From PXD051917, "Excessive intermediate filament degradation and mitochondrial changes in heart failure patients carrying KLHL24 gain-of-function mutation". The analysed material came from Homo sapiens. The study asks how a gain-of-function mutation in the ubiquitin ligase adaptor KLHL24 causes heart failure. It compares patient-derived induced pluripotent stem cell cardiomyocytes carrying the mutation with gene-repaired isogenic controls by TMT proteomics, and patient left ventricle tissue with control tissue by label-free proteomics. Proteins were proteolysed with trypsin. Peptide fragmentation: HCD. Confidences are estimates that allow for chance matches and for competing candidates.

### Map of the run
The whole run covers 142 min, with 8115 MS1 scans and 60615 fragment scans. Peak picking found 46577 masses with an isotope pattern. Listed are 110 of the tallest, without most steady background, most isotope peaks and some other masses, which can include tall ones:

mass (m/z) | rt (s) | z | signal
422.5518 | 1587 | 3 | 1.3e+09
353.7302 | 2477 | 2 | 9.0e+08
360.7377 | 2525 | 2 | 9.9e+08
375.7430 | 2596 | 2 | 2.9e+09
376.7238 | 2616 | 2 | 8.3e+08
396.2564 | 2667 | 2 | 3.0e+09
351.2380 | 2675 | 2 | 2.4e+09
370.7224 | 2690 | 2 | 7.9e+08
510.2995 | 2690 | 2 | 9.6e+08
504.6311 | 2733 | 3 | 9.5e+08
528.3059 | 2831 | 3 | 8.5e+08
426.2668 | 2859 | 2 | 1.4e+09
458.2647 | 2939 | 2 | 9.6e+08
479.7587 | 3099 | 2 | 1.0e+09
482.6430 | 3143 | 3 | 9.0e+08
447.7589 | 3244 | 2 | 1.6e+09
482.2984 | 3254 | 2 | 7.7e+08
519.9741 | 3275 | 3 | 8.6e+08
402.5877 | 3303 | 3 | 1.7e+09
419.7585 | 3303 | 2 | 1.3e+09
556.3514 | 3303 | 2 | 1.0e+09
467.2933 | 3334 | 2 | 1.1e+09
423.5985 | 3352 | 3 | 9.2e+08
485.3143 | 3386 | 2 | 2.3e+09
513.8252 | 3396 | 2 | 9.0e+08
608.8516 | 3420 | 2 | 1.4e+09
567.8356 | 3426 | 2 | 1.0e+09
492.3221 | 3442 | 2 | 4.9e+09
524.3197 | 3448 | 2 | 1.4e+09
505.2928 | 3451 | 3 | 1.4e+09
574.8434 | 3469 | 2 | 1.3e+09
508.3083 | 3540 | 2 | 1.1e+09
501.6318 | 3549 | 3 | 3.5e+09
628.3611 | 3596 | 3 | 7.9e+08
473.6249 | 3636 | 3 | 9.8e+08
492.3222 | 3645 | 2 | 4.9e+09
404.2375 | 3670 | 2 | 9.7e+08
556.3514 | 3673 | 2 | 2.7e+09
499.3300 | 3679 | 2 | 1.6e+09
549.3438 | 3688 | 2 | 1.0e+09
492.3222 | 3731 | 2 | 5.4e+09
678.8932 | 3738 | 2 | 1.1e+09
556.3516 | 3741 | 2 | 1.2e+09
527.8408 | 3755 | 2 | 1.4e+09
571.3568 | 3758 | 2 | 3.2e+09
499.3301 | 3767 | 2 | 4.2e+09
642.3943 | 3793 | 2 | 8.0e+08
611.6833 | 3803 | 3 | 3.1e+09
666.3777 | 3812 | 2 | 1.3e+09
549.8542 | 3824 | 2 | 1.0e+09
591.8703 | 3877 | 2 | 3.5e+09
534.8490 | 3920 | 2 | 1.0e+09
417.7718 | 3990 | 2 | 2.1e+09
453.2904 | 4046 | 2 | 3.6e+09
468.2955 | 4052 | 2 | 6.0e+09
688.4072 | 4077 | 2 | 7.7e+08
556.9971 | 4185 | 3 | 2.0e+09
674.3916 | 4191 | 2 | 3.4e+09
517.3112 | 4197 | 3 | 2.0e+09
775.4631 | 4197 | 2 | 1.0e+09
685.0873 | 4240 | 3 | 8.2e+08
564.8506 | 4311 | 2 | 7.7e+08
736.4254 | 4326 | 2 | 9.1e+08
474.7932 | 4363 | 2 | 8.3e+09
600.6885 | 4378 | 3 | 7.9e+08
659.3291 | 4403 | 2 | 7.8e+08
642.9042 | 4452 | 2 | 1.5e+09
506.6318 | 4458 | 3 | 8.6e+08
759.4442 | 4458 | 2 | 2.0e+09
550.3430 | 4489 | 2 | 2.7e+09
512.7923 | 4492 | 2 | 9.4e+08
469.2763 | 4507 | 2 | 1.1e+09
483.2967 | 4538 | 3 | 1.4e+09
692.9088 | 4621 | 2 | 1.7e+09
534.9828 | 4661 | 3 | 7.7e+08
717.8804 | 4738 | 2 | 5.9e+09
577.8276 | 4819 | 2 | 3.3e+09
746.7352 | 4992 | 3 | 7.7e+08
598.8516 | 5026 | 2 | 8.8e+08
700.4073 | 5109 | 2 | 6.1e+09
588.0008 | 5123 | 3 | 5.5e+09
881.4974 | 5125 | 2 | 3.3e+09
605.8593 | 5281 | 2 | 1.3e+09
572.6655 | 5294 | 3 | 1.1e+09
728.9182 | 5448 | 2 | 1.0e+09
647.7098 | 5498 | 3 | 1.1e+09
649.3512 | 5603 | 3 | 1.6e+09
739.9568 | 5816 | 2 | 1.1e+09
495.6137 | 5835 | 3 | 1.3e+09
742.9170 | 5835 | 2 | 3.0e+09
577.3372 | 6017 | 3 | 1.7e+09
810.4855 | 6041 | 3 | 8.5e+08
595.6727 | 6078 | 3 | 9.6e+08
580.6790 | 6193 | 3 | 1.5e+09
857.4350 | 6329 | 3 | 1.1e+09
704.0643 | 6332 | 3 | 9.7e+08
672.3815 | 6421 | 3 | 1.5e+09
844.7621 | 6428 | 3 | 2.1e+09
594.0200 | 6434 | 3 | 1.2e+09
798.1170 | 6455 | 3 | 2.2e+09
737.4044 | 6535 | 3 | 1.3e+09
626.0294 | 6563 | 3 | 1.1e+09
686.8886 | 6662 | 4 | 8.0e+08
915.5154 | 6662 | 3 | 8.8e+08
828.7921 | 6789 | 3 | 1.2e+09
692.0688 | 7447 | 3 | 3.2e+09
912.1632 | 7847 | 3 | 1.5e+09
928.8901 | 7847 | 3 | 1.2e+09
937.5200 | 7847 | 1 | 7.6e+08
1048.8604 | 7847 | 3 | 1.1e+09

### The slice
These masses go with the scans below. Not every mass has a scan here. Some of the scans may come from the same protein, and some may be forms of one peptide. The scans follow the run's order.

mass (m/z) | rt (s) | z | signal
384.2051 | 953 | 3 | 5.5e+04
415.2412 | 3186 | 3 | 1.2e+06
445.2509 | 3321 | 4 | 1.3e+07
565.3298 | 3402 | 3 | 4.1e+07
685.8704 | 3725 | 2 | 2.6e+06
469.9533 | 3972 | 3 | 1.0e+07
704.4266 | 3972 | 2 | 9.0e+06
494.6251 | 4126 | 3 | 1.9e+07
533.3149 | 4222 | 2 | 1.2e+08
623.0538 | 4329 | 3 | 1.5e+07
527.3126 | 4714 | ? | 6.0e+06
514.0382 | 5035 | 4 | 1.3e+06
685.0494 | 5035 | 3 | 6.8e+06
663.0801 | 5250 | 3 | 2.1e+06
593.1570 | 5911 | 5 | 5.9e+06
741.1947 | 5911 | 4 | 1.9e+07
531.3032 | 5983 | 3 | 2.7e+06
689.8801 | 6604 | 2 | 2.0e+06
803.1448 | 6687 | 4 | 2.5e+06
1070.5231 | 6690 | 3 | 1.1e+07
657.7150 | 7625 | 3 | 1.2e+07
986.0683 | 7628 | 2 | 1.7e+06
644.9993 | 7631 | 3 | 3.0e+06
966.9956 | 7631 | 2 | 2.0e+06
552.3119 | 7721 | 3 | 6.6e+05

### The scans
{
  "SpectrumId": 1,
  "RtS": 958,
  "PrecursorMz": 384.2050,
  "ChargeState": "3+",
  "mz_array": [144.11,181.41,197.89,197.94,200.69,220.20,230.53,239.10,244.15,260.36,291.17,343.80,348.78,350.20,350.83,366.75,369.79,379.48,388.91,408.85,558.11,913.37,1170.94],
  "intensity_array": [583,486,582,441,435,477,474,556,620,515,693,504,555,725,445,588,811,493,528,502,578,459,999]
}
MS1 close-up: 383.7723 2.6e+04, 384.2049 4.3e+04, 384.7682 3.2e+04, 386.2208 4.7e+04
Ions assigned: none
Peptide matches: no confident match

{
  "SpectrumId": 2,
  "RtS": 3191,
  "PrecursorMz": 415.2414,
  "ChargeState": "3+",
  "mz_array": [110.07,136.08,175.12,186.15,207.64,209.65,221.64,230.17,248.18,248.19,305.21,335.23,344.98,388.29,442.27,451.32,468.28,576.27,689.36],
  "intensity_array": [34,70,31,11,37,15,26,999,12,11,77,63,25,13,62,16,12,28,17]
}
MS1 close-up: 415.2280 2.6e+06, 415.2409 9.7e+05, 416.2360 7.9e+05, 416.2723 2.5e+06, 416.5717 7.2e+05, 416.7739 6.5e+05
Ions assigned: cleaved tag = 305.21; b1 = 442.27; imm H = 110.07; y1 = 175.12; y5 = 576.27; b1++ = 221.64; y6 = 689.36
Peptide matches:
  (tmtpro)-HLLSGQER 90%

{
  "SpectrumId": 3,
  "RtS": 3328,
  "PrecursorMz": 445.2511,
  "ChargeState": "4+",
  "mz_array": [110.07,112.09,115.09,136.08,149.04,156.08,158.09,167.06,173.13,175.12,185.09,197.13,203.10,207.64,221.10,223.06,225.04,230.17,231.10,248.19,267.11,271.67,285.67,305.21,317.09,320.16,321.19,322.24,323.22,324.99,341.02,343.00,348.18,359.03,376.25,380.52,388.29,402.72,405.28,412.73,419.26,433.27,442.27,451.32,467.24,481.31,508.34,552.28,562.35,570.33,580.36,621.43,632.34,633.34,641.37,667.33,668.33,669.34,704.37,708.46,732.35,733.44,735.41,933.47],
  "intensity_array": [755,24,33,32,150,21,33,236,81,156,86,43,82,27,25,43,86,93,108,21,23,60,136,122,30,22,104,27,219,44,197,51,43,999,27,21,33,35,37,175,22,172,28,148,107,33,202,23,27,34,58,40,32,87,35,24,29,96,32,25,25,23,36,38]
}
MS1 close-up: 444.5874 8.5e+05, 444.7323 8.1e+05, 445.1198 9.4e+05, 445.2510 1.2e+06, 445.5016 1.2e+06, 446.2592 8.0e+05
Ions assigned: imm H = 110.07; y2 = 508.34; b1 = 433.27; y1 = 451.32; b2++ = 285.67; cleaved tag = 305.21; b5++ = 467.24; b3++ = 321.19; y3 = 621.43; b5 = 933.47; a1 = 405.28; b3 = 641.37; b4++ = 402.72; b2 = 570.33; imm Y = 136.08; y4 = 708.46
Peptide matches:
  (tmtpro)-QHAYEHSLGK(tmtpro) 99%

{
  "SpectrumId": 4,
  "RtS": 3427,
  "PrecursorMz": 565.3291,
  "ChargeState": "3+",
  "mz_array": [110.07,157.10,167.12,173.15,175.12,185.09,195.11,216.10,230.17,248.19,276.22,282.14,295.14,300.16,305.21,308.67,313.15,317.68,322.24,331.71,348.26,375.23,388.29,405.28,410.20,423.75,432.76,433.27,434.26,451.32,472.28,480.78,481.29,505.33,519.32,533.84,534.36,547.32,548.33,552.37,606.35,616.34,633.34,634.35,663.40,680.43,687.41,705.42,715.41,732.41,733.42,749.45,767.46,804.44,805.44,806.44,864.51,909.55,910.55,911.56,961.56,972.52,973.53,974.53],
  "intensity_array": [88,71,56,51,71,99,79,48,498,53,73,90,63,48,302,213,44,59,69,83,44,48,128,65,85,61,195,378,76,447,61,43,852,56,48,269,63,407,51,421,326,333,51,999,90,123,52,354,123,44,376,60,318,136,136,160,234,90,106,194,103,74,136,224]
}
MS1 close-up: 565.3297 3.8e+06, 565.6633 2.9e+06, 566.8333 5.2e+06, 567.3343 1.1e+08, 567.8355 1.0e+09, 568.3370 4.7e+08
Ions assigned: b3 = 634.35; y6++ = 481.29; y1 = 451.32; y2 = 552.37; b2 = 547.32; b1 = 433.27; b4 = 733.42; a4 = 705.42; b3-H2O = 616.34; a3 = 606.35; y4 = 767.46; cleaved tag = 305.21; y5 = 864.51; y5++ = 432.76; y3 = 680.43; b4-H2O = 715.41; y6 = 961.56; int(PS) = 185.09; int(PPS) = 282.14; y3-NH3 = 663.40; int(PPSQ) = 410.20; y3-H2O++ = 331.71; int(PP) = 195.11; int(PS-CO) = 157.10; a1 = 405.28; int(PSQ-H2O) = 295.14; y2-H2O = 534.36; y6-H2O++ = 472.28; y5-H2O++ = 423.75; y4-H2O = 749.45; int(PP-CO) = 167.12; a2 = 519.32; y4-H2O++ = 375.23; int(SQ) = 216.10; int(PSQ) = 313.15
Peptide matches:
  (tmtpro)-QNSVPPSQTK(tmtpro) 99%

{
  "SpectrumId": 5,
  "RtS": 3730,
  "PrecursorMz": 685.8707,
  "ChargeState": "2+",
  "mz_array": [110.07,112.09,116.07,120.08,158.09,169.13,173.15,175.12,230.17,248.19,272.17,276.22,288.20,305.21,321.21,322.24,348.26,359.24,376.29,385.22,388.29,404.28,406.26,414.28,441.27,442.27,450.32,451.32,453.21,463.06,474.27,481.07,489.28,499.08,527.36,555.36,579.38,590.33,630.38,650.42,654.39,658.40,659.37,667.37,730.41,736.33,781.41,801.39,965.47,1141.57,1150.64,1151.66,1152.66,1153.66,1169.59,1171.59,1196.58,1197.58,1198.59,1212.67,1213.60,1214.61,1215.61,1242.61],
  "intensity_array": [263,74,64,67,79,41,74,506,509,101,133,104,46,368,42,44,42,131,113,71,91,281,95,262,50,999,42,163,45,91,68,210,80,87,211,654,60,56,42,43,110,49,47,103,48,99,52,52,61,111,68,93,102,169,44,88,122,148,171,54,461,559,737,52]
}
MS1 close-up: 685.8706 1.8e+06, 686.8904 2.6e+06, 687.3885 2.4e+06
Ions assigned: y1 = 175.12; cleaved tag = 305.21; b3 = 667.37; b1 = 406.26; y4 = 489.28; y1-NH3 = 158.09; imm R-NH3 = 112.09; y3-NH3 = 385.22; imm F = 120.08; y8 = 965.47; y5 = 590.33; b4 = 781.41; y7-NH3 = 801.39; y2 = 288.20
Peptide matches:
  (tmtpro)-TFNNTSNLR 90%

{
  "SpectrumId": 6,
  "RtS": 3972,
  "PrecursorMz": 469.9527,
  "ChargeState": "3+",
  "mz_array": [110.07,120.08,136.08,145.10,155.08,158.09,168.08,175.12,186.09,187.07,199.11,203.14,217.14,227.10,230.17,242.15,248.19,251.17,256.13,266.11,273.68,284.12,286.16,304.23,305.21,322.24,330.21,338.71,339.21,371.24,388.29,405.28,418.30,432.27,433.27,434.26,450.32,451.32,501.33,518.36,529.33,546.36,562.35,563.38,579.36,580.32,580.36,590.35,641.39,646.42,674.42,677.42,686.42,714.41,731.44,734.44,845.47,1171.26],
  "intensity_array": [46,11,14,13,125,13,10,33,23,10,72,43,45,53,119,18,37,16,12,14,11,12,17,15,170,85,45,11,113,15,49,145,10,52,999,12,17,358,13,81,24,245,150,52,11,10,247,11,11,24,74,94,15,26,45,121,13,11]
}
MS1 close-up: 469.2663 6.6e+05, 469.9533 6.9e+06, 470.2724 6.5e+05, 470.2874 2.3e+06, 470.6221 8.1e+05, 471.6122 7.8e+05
Ions assigned: b1 = 433.27; y1 = 451.32; y2 = 580.36; b2 = 546.36; cleaved tag = 305.21; y2-H2O = 562.35; a1 = 405.28; int(GP) = 155.08; y4 = 734.44; y3++ = 339.21; y3 = 677.42; a2 = 518.36; b3 = 674.42; int(PE-CO) = 199.11; int(PE) = 227.10; b4 = 731.44; y3-H2O++ = 330.21; b4-NH3 = 714.41; a3 = 646.42; b2-NH3 = 529.33; int(QG) = 186.09; int(LQ) = 242.15; int(GPE-H2O) = 266.11; y5-NH3 = 845.47; int(QG-CO) = 158.09; int(GPE) = 284.12
Peptide matches:
  (tmtpro)-QLQGPEK(tmtpro) 99%

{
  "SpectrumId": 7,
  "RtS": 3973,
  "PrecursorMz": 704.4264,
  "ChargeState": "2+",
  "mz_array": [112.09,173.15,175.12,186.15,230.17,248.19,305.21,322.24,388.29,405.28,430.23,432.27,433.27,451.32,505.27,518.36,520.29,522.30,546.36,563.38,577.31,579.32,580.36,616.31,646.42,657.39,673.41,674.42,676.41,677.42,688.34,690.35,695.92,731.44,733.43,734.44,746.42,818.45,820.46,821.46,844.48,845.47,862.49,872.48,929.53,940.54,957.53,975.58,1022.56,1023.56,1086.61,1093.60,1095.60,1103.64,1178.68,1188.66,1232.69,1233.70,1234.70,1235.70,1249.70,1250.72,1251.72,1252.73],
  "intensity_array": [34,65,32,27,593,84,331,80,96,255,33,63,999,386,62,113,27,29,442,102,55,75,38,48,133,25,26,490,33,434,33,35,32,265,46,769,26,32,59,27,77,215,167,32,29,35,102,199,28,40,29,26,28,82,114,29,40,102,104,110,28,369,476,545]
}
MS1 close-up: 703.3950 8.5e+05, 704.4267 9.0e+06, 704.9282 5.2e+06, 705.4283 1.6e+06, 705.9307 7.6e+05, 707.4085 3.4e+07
The same neutral mass as scan 6, in a different charge state and at about the same time. Recurring here: that scan's b1, b2, b3, b4, y1, y2, y3 and y4.
Ions assigned: b1 = 433.27; y4 = 734.44; b3 = 674.42; b2 = 546.36; y3 = 677.42; y1 = 451.32; cleaved tag = 305.21; b4 = 731.44; a1 = 405.28; y5-NH3 = 845.47; y6 = 975.58; y5 = 862.49; a3 = 646.42; a2 = 518.36; b6 = 957.53; y5-H2O = 844.48; y2 = 580.36; parent-NH3++ = 695.92; a6 = 929.53; b3-NH3 = 657.39
Peptide matches:
  (tmtpro)-QLQGPEK(tmtpro) 99%

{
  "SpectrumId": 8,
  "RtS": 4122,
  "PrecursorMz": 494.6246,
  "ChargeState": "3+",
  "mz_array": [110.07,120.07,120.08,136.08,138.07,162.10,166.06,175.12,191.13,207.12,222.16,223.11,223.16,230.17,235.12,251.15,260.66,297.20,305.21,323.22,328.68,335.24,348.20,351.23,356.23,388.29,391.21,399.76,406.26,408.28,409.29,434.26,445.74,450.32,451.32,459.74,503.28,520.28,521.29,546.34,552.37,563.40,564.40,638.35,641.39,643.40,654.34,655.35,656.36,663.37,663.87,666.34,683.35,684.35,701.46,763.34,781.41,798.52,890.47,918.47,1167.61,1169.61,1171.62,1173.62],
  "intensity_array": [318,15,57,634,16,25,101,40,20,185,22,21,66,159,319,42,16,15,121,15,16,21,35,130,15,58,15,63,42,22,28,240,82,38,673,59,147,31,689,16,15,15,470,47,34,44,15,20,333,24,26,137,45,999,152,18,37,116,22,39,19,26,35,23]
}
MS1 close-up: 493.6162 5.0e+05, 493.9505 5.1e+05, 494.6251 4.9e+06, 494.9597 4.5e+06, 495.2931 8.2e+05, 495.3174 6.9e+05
Ions assigned: b3 = 684.35; b2 = 521.29; y1 = 451.32; imm Y = 136.08; y2 = 564.40; a3 = 656.36; int(PH) = 235.12; imm H = 110.07; b1 = 434.26; int(PH-CO) = 207.12; y3 = 701.46; b2-H2O = 503.28; b3-H2O = 666.34; y3++ = 351.23; cleaved tag = 305.21; y4 = 798.52; int(HI-CO) = 223.16; y4++ = 399.76; b5++ = 459.74; int(HI) = 251.15; a1 = 406.26; b5 = 918.47; b4 = 781.41; int(PHI) = 348.20; a5 = 890.47
Peptide matches:
  (tmtpro)-ESYPHIK(tmtpro) 99%

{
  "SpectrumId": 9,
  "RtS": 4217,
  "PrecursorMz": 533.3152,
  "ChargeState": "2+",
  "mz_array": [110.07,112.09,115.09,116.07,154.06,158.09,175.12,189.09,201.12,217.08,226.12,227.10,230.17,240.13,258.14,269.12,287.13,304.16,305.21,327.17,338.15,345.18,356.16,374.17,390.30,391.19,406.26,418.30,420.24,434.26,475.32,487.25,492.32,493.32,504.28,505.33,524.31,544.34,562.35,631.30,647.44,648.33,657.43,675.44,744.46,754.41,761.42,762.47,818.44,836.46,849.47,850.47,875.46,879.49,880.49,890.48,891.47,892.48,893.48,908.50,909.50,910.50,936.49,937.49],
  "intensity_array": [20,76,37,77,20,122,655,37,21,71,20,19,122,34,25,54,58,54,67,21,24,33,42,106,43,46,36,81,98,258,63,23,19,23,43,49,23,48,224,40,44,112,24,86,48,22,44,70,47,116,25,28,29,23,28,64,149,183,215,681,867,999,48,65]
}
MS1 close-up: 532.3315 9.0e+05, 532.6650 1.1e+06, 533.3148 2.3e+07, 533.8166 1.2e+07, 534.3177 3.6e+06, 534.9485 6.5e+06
Ions assigned: y1 = 175.12; b3 = 562.35; y1-NH3 = 158.09; y6 = 648.33; y3-NH3 = 374.17; b4 = 675.44; b1 = 418.30; imm R-NH3 = 112.09; b5 = 762.47; cleaved tag = 305.21; b2 = 475.32; y2-NH3 = 287.13; y2 = 304.16; b5-H2O = 744.46; b3-H2O = 544.34; y3 = 391.19; a4 = 647.44; y4 = 504.28; a1 = 390.30; y6-NH3 = 631.30; int(GSL-H2O) = 240.13; int(GSLS) = 345.18; int(GSL) = 258.14; b4-H2O = 657.43; parent-H2O++ = 524.31; y4-NH3 = 487.25
Peptide matches:
  (tmtpro)-LGSLSER 99%

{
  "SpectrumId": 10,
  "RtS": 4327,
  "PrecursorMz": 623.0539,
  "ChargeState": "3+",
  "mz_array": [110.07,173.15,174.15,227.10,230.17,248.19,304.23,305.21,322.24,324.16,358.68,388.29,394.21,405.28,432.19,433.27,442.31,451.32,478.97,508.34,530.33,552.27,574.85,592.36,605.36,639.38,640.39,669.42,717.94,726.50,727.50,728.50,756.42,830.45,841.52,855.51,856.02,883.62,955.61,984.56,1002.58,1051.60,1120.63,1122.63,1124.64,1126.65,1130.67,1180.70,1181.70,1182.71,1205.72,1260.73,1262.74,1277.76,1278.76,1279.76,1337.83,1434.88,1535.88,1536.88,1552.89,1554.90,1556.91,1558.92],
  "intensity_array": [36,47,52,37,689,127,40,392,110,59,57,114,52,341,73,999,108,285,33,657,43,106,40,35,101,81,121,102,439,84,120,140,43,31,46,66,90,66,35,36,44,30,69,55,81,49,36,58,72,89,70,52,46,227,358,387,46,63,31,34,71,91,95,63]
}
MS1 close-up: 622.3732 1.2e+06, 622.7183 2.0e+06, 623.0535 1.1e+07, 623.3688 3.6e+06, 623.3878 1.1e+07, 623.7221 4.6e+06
Ions assigned: b1 = 433.27; y7++ = 717.94; cleaved tag = 305.21; a1 = 405.28; y1 = 451.32; y2++ = 442.31; int(PPEID) = 552.27; y6++ = 669.42; y2 = 883.62; y7 = 1434.88; int(PPE) = 324.16; y6 = 1337.83; b4 = 756.42; b2 = 530.33; y7+++ = 478.97
Peptide matches:
  (tmtpro)-QPPEIDK(tmtpro)K(tmtpro) 99%

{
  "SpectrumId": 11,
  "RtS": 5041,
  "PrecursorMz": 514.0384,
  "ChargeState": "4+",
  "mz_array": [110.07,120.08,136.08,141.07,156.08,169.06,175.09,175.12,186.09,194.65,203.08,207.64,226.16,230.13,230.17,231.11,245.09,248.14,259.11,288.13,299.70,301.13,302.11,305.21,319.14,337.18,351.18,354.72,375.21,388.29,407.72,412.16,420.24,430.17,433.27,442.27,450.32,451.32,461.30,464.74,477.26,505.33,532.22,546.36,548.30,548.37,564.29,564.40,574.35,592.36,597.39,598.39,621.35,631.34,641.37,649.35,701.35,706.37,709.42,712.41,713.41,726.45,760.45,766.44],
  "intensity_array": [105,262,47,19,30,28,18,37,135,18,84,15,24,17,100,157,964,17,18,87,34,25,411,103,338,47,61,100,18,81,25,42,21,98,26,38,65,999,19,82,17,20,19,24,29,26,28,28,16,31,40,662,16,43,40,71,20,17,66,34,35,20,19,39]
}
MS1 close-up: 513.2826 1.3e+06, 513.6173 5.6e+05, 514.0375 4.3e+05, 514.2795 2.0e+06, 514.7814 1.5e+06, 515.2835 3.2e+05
Ions assigned: y1 = 451.32; y2 = 598.39; imm F = 120.08; imm H = 110.07; cleaved tag = 305.21; b6++ = 464.74; b4++ = 351.18; y2++ = 299.70; b3 = 564.29; b5++ = 407.72; y1++ = 226.16; b4 = 701.35; b2 = 477.26
Peptide matches:
  (tmtpro)-GDSHLNVQVSNFK(tmtpro) 98%

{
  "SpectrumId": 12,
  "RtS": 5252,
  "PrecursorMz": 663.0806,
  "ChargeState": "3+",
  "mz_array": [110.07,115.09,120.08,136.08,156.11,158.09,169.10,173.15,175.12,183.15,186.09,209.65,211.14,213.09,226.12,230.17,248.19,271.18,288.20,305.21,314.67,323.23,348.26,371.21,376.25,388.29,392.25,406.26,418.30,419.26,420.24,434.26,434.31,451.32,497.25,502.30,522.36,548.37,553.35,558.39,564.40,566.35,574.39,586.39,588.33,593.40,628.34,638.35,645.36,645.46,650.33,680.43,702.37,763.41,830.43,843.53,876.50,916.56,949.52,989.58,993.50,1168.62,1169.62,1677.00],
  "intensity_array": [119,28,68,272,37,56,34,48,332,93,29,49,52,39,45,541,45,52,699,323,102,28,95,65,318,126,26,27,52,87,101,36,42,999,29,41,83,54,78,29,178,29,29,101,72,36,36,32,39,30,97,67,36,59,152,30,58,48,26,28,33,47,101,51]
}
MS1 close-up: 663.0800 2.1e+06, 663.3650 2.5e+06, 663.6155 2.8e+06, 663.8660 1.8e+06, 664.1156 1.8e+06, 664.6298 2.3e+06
Ions assigned: y1 = 451.32; cleaved tag = 305.21; b3 = 650.33; b4 = 763.41; b5 = 876.50; y2 = 566.35; b6 = 989.58; b1 = 406.26
Peptide matches:
  (tmtpro)-TEDIIIK(tmtpro)DK(tmtpro) 99%

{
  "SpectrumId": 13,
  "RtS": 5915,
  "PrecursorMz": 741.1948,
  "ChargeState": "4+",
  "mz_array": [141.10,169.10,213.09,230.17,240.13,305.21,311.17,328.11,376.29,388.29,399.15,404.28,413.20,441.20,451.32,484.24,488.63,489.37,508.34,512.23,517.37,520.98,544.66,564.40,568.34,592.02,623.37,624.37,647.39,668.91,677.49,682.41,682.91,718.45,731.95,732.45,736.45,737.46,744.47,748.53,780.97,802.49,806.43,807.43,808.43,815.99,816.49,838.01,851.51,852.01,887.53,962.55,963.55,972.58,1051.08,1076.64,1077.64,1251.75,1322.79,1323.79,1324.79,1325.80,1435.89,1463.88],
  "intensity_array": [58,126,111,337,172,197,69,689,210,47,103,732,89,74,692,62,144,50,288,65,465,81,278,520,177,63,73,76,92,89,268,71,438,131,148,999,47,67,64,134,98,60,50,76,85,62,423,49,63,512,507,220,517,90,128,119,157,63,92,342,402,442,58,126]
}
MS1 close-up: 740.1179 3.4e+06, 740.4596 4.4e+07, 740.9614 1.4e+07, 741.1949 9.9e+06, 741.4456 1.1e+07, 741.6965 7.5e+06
Ions assigned: b8++ = 732.45; y1 = 451.32; int(PDD) = 328.11; y2 = 564.40; b11++ = 852.01; b12++ = 887.53; b7++ = 682.91; b10++ = 816.49; b10+++ = 544.66; y3 = 677.49; cleaved tag = 305.21; b11+++ = 568.34; int(PAA) = 240.13; b8+++ = 488.63; y4 = 748.53; b15++ = 1051.08; b8 = 1463.88; int(PA) = 169.10; int(PD) = 213.09; int(APDD) = 399.15; b9++ = 780.97; b6++ = 647.39; b9+++ = 520.98; b13+++ = 624.37; int(PDDL) = 441.20; int(PAAA) = 311.17; int(PDDLA) = 512.23; b12+++ = 592.02; int(PA-CO) = 141.10; a8 = 1435.89
Peptide matches:
  (tmtpro)-K(tmtpro)REEAAAVPAAAPDDLALLK(tmtpro) 99%

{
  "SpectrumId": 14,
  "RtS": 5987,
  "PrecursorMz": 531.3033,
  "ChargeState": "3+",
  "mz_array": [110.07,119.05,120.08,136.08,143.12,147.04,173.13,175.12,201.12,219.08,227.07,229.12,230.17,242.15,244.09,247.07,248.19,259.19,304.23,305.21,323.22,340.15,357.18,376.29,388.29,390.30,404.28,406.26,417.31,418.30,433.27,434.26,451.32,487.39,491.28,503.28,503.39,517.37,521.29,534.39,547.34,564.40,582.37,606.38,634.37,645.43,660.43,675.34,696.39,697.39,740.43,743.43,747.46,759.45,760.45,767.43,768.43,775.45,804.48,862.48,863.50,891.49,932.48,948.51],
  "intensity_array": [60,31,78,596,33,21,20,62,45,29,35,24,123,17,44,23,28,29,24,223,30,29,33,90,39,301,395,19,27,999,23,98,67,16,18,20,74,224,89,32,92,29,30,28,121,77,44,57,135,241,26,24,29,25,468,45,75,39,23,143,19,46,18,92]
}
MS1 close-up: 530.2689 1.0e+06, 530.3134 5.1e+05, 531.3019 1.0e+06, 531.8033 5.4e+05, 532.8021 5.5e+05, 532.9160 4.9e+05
Ions assigned: cleaved tag = 305.21; b1 = 434.26; b2 = 547.34; y1 = 175.12; y6 = 675.34; b3 = 660.43; b4 = 747.46; b5 = 804.48; a1 = 406.26; y9 = 932.48
Peptide matches:
  (tmtpro)-ELLSGIGNISER 90%

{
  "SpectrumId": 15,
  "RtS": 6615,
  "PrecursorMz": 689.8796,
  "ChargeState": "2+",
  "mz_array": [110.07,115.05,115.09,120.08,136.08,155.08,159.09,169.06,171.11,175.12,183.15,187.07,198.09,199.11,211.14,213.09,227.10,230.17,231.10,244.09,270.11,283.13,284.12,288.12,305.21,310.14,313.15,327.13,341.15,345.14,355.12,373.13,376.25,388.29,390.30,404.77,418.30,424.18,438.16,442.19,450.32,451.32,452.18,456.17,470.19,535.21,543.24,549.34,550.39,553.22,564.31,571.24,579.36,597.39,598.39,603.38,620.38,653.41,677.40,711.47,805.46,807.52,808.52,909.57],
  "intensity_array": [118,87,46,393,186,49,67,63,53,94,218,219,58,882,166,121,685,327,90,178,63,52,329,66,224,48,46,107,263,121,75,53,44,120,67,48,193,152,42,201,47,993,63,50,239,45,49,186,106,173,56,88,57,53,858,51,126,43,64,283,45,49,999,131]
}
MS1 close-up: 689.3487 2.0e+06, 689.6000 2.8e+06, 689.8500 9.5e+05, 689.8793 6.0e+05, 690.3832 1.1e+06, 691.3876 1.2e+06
Ions assigned: none
Peptide matches: unknown

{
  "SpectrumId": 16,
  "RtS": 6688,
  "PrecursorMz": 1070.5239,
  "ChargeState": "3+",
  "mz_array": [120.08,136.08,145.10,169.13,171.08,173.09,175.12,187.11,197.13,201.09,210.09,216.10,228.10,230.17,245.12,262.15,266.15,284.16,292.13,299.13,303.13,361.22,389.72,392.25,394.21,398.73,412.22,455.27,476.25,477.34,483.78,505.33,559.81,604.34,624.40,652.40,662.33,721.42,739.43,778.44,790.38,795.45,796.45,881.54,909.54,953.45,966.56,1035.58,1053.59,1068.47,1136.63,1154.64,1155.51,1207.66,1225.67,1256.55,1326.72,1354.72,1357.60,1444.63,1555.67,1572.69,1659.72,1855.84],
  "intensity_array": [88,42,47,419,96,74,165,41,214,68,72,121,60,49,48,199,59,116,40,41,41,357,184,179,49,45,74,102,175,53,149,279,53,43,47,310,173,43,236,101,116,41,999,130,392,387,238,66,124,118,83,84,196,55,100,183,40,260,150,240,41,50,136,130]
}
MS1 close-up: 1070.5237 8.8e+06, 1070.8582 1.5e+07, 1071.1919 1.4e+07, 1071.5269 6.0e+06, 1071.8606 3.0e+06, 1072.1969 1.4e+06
Ions assigned: b5 = 796.45; int(PV-CO) = 169.13; b6 = 909.54; y7 = 953.45; y3 = 361.22; b3 = 652.40; b2 = 505.33; b11 = 1354.72; y12 = 1444.63; b7 = 966.56; b4 = 739.43; int(PV) = 197.13; y2 = 262.15; y9 = 1155.51; y10 = 1256.55; b1 = 392.25; y4 = 476.25; y5 = 662.33; y1 = 175.12; y11 = 1357.60; y14 = 1659.72; a6 = 881.54; y16 = 1855.84; b8 = 1053.59; int(SQ) = 216.10; y8 = 1068.47; int(PVS) = 284.16; y6 = 790.38; b5-H2O = 778.44; b10 = 1225.67; imm F = 120.08; b9 = 1154.64; b9-H2O = 1136.63; int(PVSQ) = 412.22; int(TA) = 173.09; int(AE) = 201.09; b8-H2O = 1035.58; int(PVS-H2O) = 266.15; b10-H2O = 1207.66; a2 = 477.34; y13 = 1572.69; y2-NH3 = 245.12; a3 = 624.40; int(TA-CO) = 145.10; b4-H2O = 721.42; imm Y = 136.08; int(VS) = 187.11; y13-NH3 = 1555.67; int(SQS) = 303.13; int(YQ) = 292.13; a11 = 1326.72
Peptide matches:
  (tmtpro)-SIFSGIGSTAEPVSQSTTSDYQWDVSR 99%

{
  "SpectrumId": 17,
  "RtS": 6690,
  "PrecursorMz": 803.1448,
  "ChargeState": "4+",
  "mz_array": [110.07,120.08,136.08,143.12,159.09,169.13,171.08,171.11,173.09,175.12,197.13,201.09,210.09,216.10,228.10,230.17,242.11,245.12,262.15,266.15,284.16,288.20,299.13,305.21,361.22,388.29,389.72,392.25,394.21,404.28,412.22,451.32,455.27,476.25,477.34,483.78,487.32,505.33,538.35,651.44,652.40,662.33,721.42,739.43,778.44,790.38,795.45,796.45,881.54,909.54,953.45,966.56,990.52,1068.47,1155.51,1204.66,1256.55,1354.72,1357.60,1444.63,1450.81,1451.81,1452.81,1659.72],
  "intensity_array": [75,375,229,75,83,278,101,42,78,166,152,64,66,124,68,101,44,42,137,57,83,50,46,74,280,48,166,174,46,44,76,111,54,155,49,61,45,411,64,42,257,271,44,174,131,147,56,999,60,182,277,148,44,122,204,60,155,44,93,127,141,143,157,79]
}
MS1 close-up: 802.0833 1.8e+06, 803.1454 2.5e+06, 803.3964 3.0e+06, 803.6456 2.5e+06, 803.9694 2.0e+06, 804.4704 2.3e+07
Same neutral mass as scan 16, at another charge and at about the same time. Shared peaks include scan 16's y6, y7, y8, y9, y10, y11, y12 and y14.
Ions assigned: b5 = 796.45; b2 = 505.33; imm F = 120.08; y3 = 361.22; int(PV-CO) = 169.13; y7 = 953.45; y5 = 662.33; b3 = 652.40; imm Y = 136.08; y9 = 1155.51; b6 = 909.54; b1 = 392.25; b4 = 739.43; y1 = 175.12; y10 = 1256.55; y4 = 476.25; int(PV) = 197.13; b7 = 966.56; y6 = 790.38; y2 = 262.15; b5-H2O = 778.44; y12 = 1444.63; int(SQ) = 216.10; y8 = 1068.47; y11 = 1357.60; imm W = 159.09; int(PVS) = 284.16; y14 = 1659.72; int(TA) = 173.09; int(PVSQ) = 412.22; int(GI-CO) = 143.12; cleaved tag = 305.21; int(AE) = 201.09; a6 = 881.54; int(PVS-H2O) = 266.15; a2 = 477.34; b2-H2O = 487.32; b11 = 1354.72; b4-H2O = 721.42; int(GI) = 171.11; y2-NH3 = 245.12
Peptide matches:
  (tmtpro)-SIFSGIGSTAEPVSQSTTSDYQWDVSR 99%

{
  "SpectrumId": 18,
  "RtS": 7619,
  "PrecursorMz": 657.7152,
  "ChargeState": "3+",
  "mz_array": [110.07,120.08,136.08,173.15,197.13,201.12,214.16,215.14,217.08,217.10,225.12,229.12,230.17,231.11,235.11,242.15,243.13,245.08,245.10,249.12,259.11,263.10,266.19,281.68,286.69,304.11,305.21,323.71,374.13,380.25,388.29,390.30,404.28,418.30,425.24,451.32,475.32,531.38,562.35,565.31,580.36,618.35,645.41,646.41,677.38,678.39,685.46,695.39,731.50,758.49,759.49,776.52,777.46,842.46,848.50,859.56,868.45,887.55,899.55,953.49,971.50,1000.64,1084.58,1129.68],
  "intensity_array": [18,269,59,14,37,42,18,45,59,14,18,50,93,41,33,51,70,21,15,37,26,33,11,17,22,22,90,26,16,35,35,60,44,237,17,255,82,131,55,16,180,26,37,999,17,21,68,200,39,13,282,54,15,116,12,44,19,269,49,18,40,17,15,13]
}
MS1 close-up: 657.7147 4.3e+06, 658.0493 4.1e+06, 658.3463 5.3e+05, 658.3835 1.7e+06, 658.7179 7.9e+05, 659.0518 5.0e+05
Ions assigned: b3 = 646.41; b4 = 759.49; b5 = 887.55; imm F = 120.08; y1 = 451.32; b1 = 418.30; y3 = 695.39; y2 = 580.36; b2 = 531.38; y4 = 842.46; cleaved tag = 305.21; int(LE) = 243.13; a1 = 390.30; int(DE-CO) = 217.08; y2-H2O = 562.35; int(LQ) = 242.15; int(LD) = 229.12; int(LE-CO) = 215.14; a5 = 859.56; int(LD-CO) = 201.12; y5 = 971.50; a4 = 731.50; int(FD-CO) = 235.11; int(FD) = 263.10; int(DE) = 245.08; int(LQ-CO) = 214.16; int(LE-H2O) = 225.12; y5-H2O = 953.49; b6 = 1000.64; y2-H2O++ = 281.68; y3-H2O = 677.38; y6 = 1084.58; b7 = 1129.68
Peptide matches:
  (tmtpro)-ILDLQLEFDEK(tmtpro) 99%
Another precursor seems to contribute: (tmtpro)-QGQYSPM(ox)AIEEQVAVIYAGVR/4 at m/z 658.10, with y5 = 565.31; b3 = 618.35; y6 = 678.39; y7 = 777.46; y8 = 848.50; b5 = 868.45

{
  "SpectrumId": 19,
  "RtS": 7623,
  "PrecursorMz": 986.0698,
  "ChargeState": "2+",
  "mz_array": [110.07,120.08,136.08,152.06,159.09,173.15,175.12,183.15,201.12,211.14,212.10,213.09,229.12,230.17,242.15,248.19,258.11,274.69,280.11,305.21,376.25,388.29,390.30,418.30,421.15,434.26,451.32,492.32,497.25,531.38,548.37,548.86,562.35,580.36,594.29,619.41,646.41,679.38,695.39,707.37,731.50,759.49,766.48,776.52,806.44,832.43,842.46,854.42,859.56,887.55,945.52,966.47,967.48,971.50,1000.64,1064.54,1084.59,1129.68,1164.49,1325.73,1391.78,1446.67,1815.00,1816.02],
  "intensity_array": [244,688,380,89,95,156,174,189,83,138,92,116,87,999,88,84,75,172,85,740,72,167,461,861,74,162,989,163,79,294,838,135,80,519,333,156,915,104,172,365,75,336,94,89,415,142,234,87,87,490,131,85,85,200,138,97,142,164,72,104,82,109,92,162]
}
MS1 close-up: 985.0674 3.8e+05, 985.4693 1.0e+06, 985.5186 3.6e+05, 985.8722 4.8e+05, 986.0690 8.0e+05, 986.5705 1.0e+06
Same neutral mass as scan 18, in a different charge state and at about the same time. The peaks in common include scan 18's b6, b7, y1, y2, y3, y4, y5 and y6.
Ions assigned: y1 = 451.32; b3 = 646.41; b1 = 418.30; cleaved tag = 305.21; imm F = 120.08; y2 = 580.36; b5 = 887.55; a1 = 390.30; b4 = 759.49; b2 = 531.38; y4 = 842.46; y5 = 971.50; y3 = 695.39; b7 = 1129.68; y6 = 1084.59; b6 = 1000.64; y8 = 1325.73; int(LQ) = 242.15; a5 = 859.56; int(LD) = 229.12; int(LD-CO) = 201.12; b9 = 1391.78; y2-H2O = 562.35; a4 = 731.50
Peptide matches:
  (tmtpro)-ILDLQLEFDEK(tmtpro) 99%

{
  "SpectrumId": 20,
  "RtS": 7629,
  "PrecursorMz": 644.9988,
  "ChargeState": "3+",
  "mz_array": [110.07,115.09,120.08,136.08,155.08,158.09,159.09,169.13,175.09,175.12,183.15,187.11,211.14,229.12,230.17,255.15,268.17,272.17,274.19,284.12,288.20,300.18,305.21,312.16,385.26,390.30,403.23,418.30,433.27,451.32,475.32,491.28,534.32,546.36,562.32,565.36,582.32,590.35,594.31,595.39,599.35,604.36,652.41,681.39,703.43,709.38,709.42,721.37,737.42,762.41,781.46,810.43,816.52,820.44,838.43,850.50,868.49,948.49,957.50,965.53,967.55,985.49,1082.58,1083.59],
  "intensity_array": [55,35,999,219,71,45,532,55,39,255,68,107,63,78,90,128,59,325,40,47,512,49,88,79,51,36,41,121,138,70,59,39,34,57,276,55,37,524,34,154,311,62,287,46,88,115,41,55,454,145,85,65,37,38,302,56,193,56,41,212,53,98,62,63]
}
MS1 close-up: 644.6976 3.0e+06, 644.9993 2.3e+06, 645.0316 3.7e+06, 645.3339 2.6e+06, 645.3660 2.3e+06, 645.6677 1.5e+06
Ions assigned: imm F = 120.08; imm W = 159.09; y2 = 288.20; y5 = 599.35; b4 = 838.43; b2 = 562.32; y1 = 175.12; imm Y = 136.08; y6 = 762.41; b1 = 433.27; b3 = 709.38; b5 = 985.49; cleaved tag = 305.21; int(PVD) = 312.16; int(DL) = 229.12; a4 = 810.43; y7 = 948.49; y5++ = 300.18; a3 = 681.39; y1-NH3 = 158.09; a5 = 957.50; y3 = 403.23; y5-NH3 = 582.32; a2 = 534.32
Peptide matches:
  (tmtpro)-QEFEFWYPVDLR 99%
Another precursor seems to contribute: (tmtpro)-IGDFIDVSEGPLIPR/3 at m/z 644.70, with y2 = 272.17; y3 = 385.26; b2 = 475.32; b3 = 590.35; y5 = 595.39; y6 = 652.41; b4 = 737.42; y7 = 781.46; b5 = 850.50; y8 = 868.49; b6 = 965.53; y10 = 1082.58

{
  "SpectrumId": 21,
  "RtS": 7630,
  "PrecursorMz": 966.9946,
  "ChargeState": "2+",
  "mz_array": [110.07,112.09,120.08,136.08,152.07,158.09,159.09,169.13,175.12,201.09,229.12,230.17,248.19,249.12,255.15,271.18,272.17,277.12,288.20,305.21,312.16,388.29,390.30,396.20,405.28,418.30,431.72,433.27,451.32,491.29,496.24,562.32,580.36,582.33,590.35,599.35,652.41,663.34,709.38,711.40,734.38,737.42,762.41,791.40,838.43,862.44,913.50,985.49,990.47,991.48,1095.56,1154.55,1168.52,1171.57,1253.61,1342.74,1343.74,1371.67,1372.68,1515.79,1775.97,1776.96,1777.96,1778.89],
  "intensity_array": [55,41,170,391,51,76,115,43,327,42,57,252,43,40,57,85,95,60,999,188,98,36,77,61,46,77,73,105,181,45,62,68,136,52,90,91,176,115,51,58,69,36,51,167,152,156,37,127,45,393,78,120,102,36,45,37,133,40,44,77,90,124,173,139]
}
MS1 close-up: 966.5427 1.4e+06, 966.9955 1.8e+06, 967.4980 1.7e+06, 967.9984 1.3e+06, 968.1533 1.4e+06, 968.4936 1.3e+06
The same neutral mass as scan 20, at another charge and at about the same time. The peaks in common include that scan's b2, b3, b4, b5, y1, y2, y5 and y6.
Ions assigned: y2 = 288.20; imm Y = 136.08; y1 = 175.12; cleaved tag = 305.21; imm F = 120.08; b4 = 838.43; b5 = 985.49; b6-NH3 = 1154.55; imm W = 159.09; b1 = 433.27; int(PVD) = 312.16; y5 = 599.35; y2-NH3 = 271.18; y8 = 1095.56; y1-NH3 = 158.09; b2 = 562.32; int(EF) = 277.12; int(DL) = 229.12; y5-NH3 = 582.33; y6 = 762.41; b3 = 709.38; a1 = 405.28; y10 M+1 = 1372.68; imm R-NH3 = 112.09; int(EF-CO) = 249.12; y10 = 1371.67; b6 = 1171.57
Peptide matches:
  (tmtpro)-QEFEFWYPVDLR 99%
Another precursor seems to contribute: (tmtpro)-IGDFIDVSEGPLIPR/2 at m/z 966.54, with y2 = 272.17; b3 = 590.35; y6 = 652.41; b4 = 737.42; y12 = 1342.74

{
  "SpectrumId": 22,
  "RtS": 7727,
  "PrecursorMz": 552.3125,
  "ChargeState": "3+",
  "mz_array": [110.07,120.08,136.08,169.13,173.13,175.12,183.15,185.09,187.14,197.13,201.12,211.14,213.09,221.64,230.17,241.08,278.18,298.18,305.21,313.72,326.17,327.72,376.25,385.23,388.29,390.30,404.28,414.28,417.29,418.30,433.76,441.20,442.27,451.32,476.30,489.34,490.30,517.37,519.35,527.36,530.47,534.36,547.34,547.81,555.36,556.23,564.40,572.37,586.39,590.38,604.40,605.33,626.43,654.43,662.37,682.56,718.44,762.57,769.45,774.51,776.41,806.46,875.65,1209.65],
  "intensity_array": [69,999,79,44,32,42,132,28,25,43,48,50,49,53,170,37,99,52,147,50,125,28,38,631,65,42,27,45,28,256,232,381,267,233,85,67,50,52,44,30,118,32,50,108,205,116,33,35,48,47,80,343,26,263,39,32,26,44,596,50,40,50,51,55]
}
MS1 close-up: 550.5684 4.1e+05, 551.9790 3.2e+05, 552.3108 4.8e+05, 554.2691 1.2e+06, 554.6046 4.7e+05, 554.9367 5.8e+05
Ions assigned: none
Peptide matches: unknown

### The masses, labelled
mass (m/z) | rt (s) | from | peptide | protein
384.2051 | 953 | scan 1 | not assigned | -
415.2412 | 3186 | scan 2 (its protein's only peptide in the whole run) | (tmtpro)-HLLSGQER | PTPN14 (rests on one peptide)
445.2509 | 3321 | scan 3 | (tmtpro)-QHAYEHSLGK(tmtpro) | PLIN3
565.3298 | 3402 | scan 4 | (tmtpro)-QNSVPPSQTK(tmtpro) | MTDH
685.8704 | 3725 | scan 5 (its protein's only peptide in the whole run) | (tmtpro)-TFNNTSNLR | ZNF691 (rests on one peptide)
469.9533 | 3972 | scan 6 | (tmtpro)-QLQGPEK(tmtpro) | PLIN3
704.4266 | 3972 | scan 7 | (tmtpro)-QLQGPEK(tmtpro) | PLIN3
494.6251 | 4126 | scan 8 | (tmtpro)-ESYPHIK(tmtpro) | PLIN3
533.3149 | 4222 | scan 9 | (tmtpro)-LGSLSER | PLIN3
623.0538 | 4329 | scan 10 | (tmtpro)-QPPEIDK(tmtpro)K(tmtpro) | MTDH
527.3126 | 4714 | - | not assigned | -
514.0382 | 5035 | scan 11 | (tmtpro)-GDSHLNVQVSNFK(tmtpro) | MTDH
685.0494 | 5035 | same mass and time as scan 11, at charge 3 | (tmtpro)-GDSHLNVQVSNFK(tmtpro) | MTDH
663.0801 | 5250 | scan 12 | (tmtpro)-TEDIIIK(tmtpro)DK(tmtpro) | LARS1
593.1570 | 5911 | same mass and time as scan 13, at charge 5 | (tmtpro)-K(tmtpro)REEAAAVPAAAPDDLALLK(tmtpro) | MTDH
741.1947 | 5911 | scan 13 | (tmtpro)-K(tmtpro)REEAAAVPAAAPDDLALLK(tmtpro) | MTDH
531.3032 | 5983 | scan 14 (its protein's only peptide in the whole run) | (tmtpro)-ELLSGIGNISER | FAAP100 (rests on one peptide)
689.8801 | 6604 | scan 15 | not assigned | -
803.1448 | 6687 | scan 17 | (tmtpro)-SIFSGIGSTAEPVSQSTTSDYQWDVSR | MTDH
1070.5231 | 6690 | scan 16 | (tmtpro)-SIFSGIGSTAEPVSQSTTSDYQWDVSR | MTDH
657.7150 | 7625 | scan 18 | (tmtpro)-ILDLQLEFDEK(tmtpro) | LARS1
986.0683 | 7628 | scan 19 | (tmtpro)-ILDLQLEFDEK(tmtpro) | LARS1
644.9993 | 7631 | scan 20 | (tmtpro)-QEFEFWYPVDLR | LARS1
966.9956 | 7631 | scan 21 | (tmtpro)-QEFEFWYPVDLR | LARS1
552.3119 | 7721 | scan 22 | not assigned | -

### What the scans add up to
- Scans 3, 6, 7, 8 and 9: 4 peptides of Perilipin-3 (PLIN3, O60664). These scans cover residues 51-57, 239-245, 248-257 and 308-314 of its 434 residues.
- Scans 4, 10, 11, 13, 16 and 17: 5 peptides of Protein LYRIC (MTDH, Q86UE4). These scans cover residues 88-107, 151-158, 249-261, 344-370 and 552-561 of its 582 residues.
- Scans 12, 18, 19, 20 and 21: 3 peptides of Leucine--tRNA ligase, cytoplasmic (LARS1, Q9P2J5). These scans cover residues 131-139, 660-671 and 1007-1017 of its 1176 residues.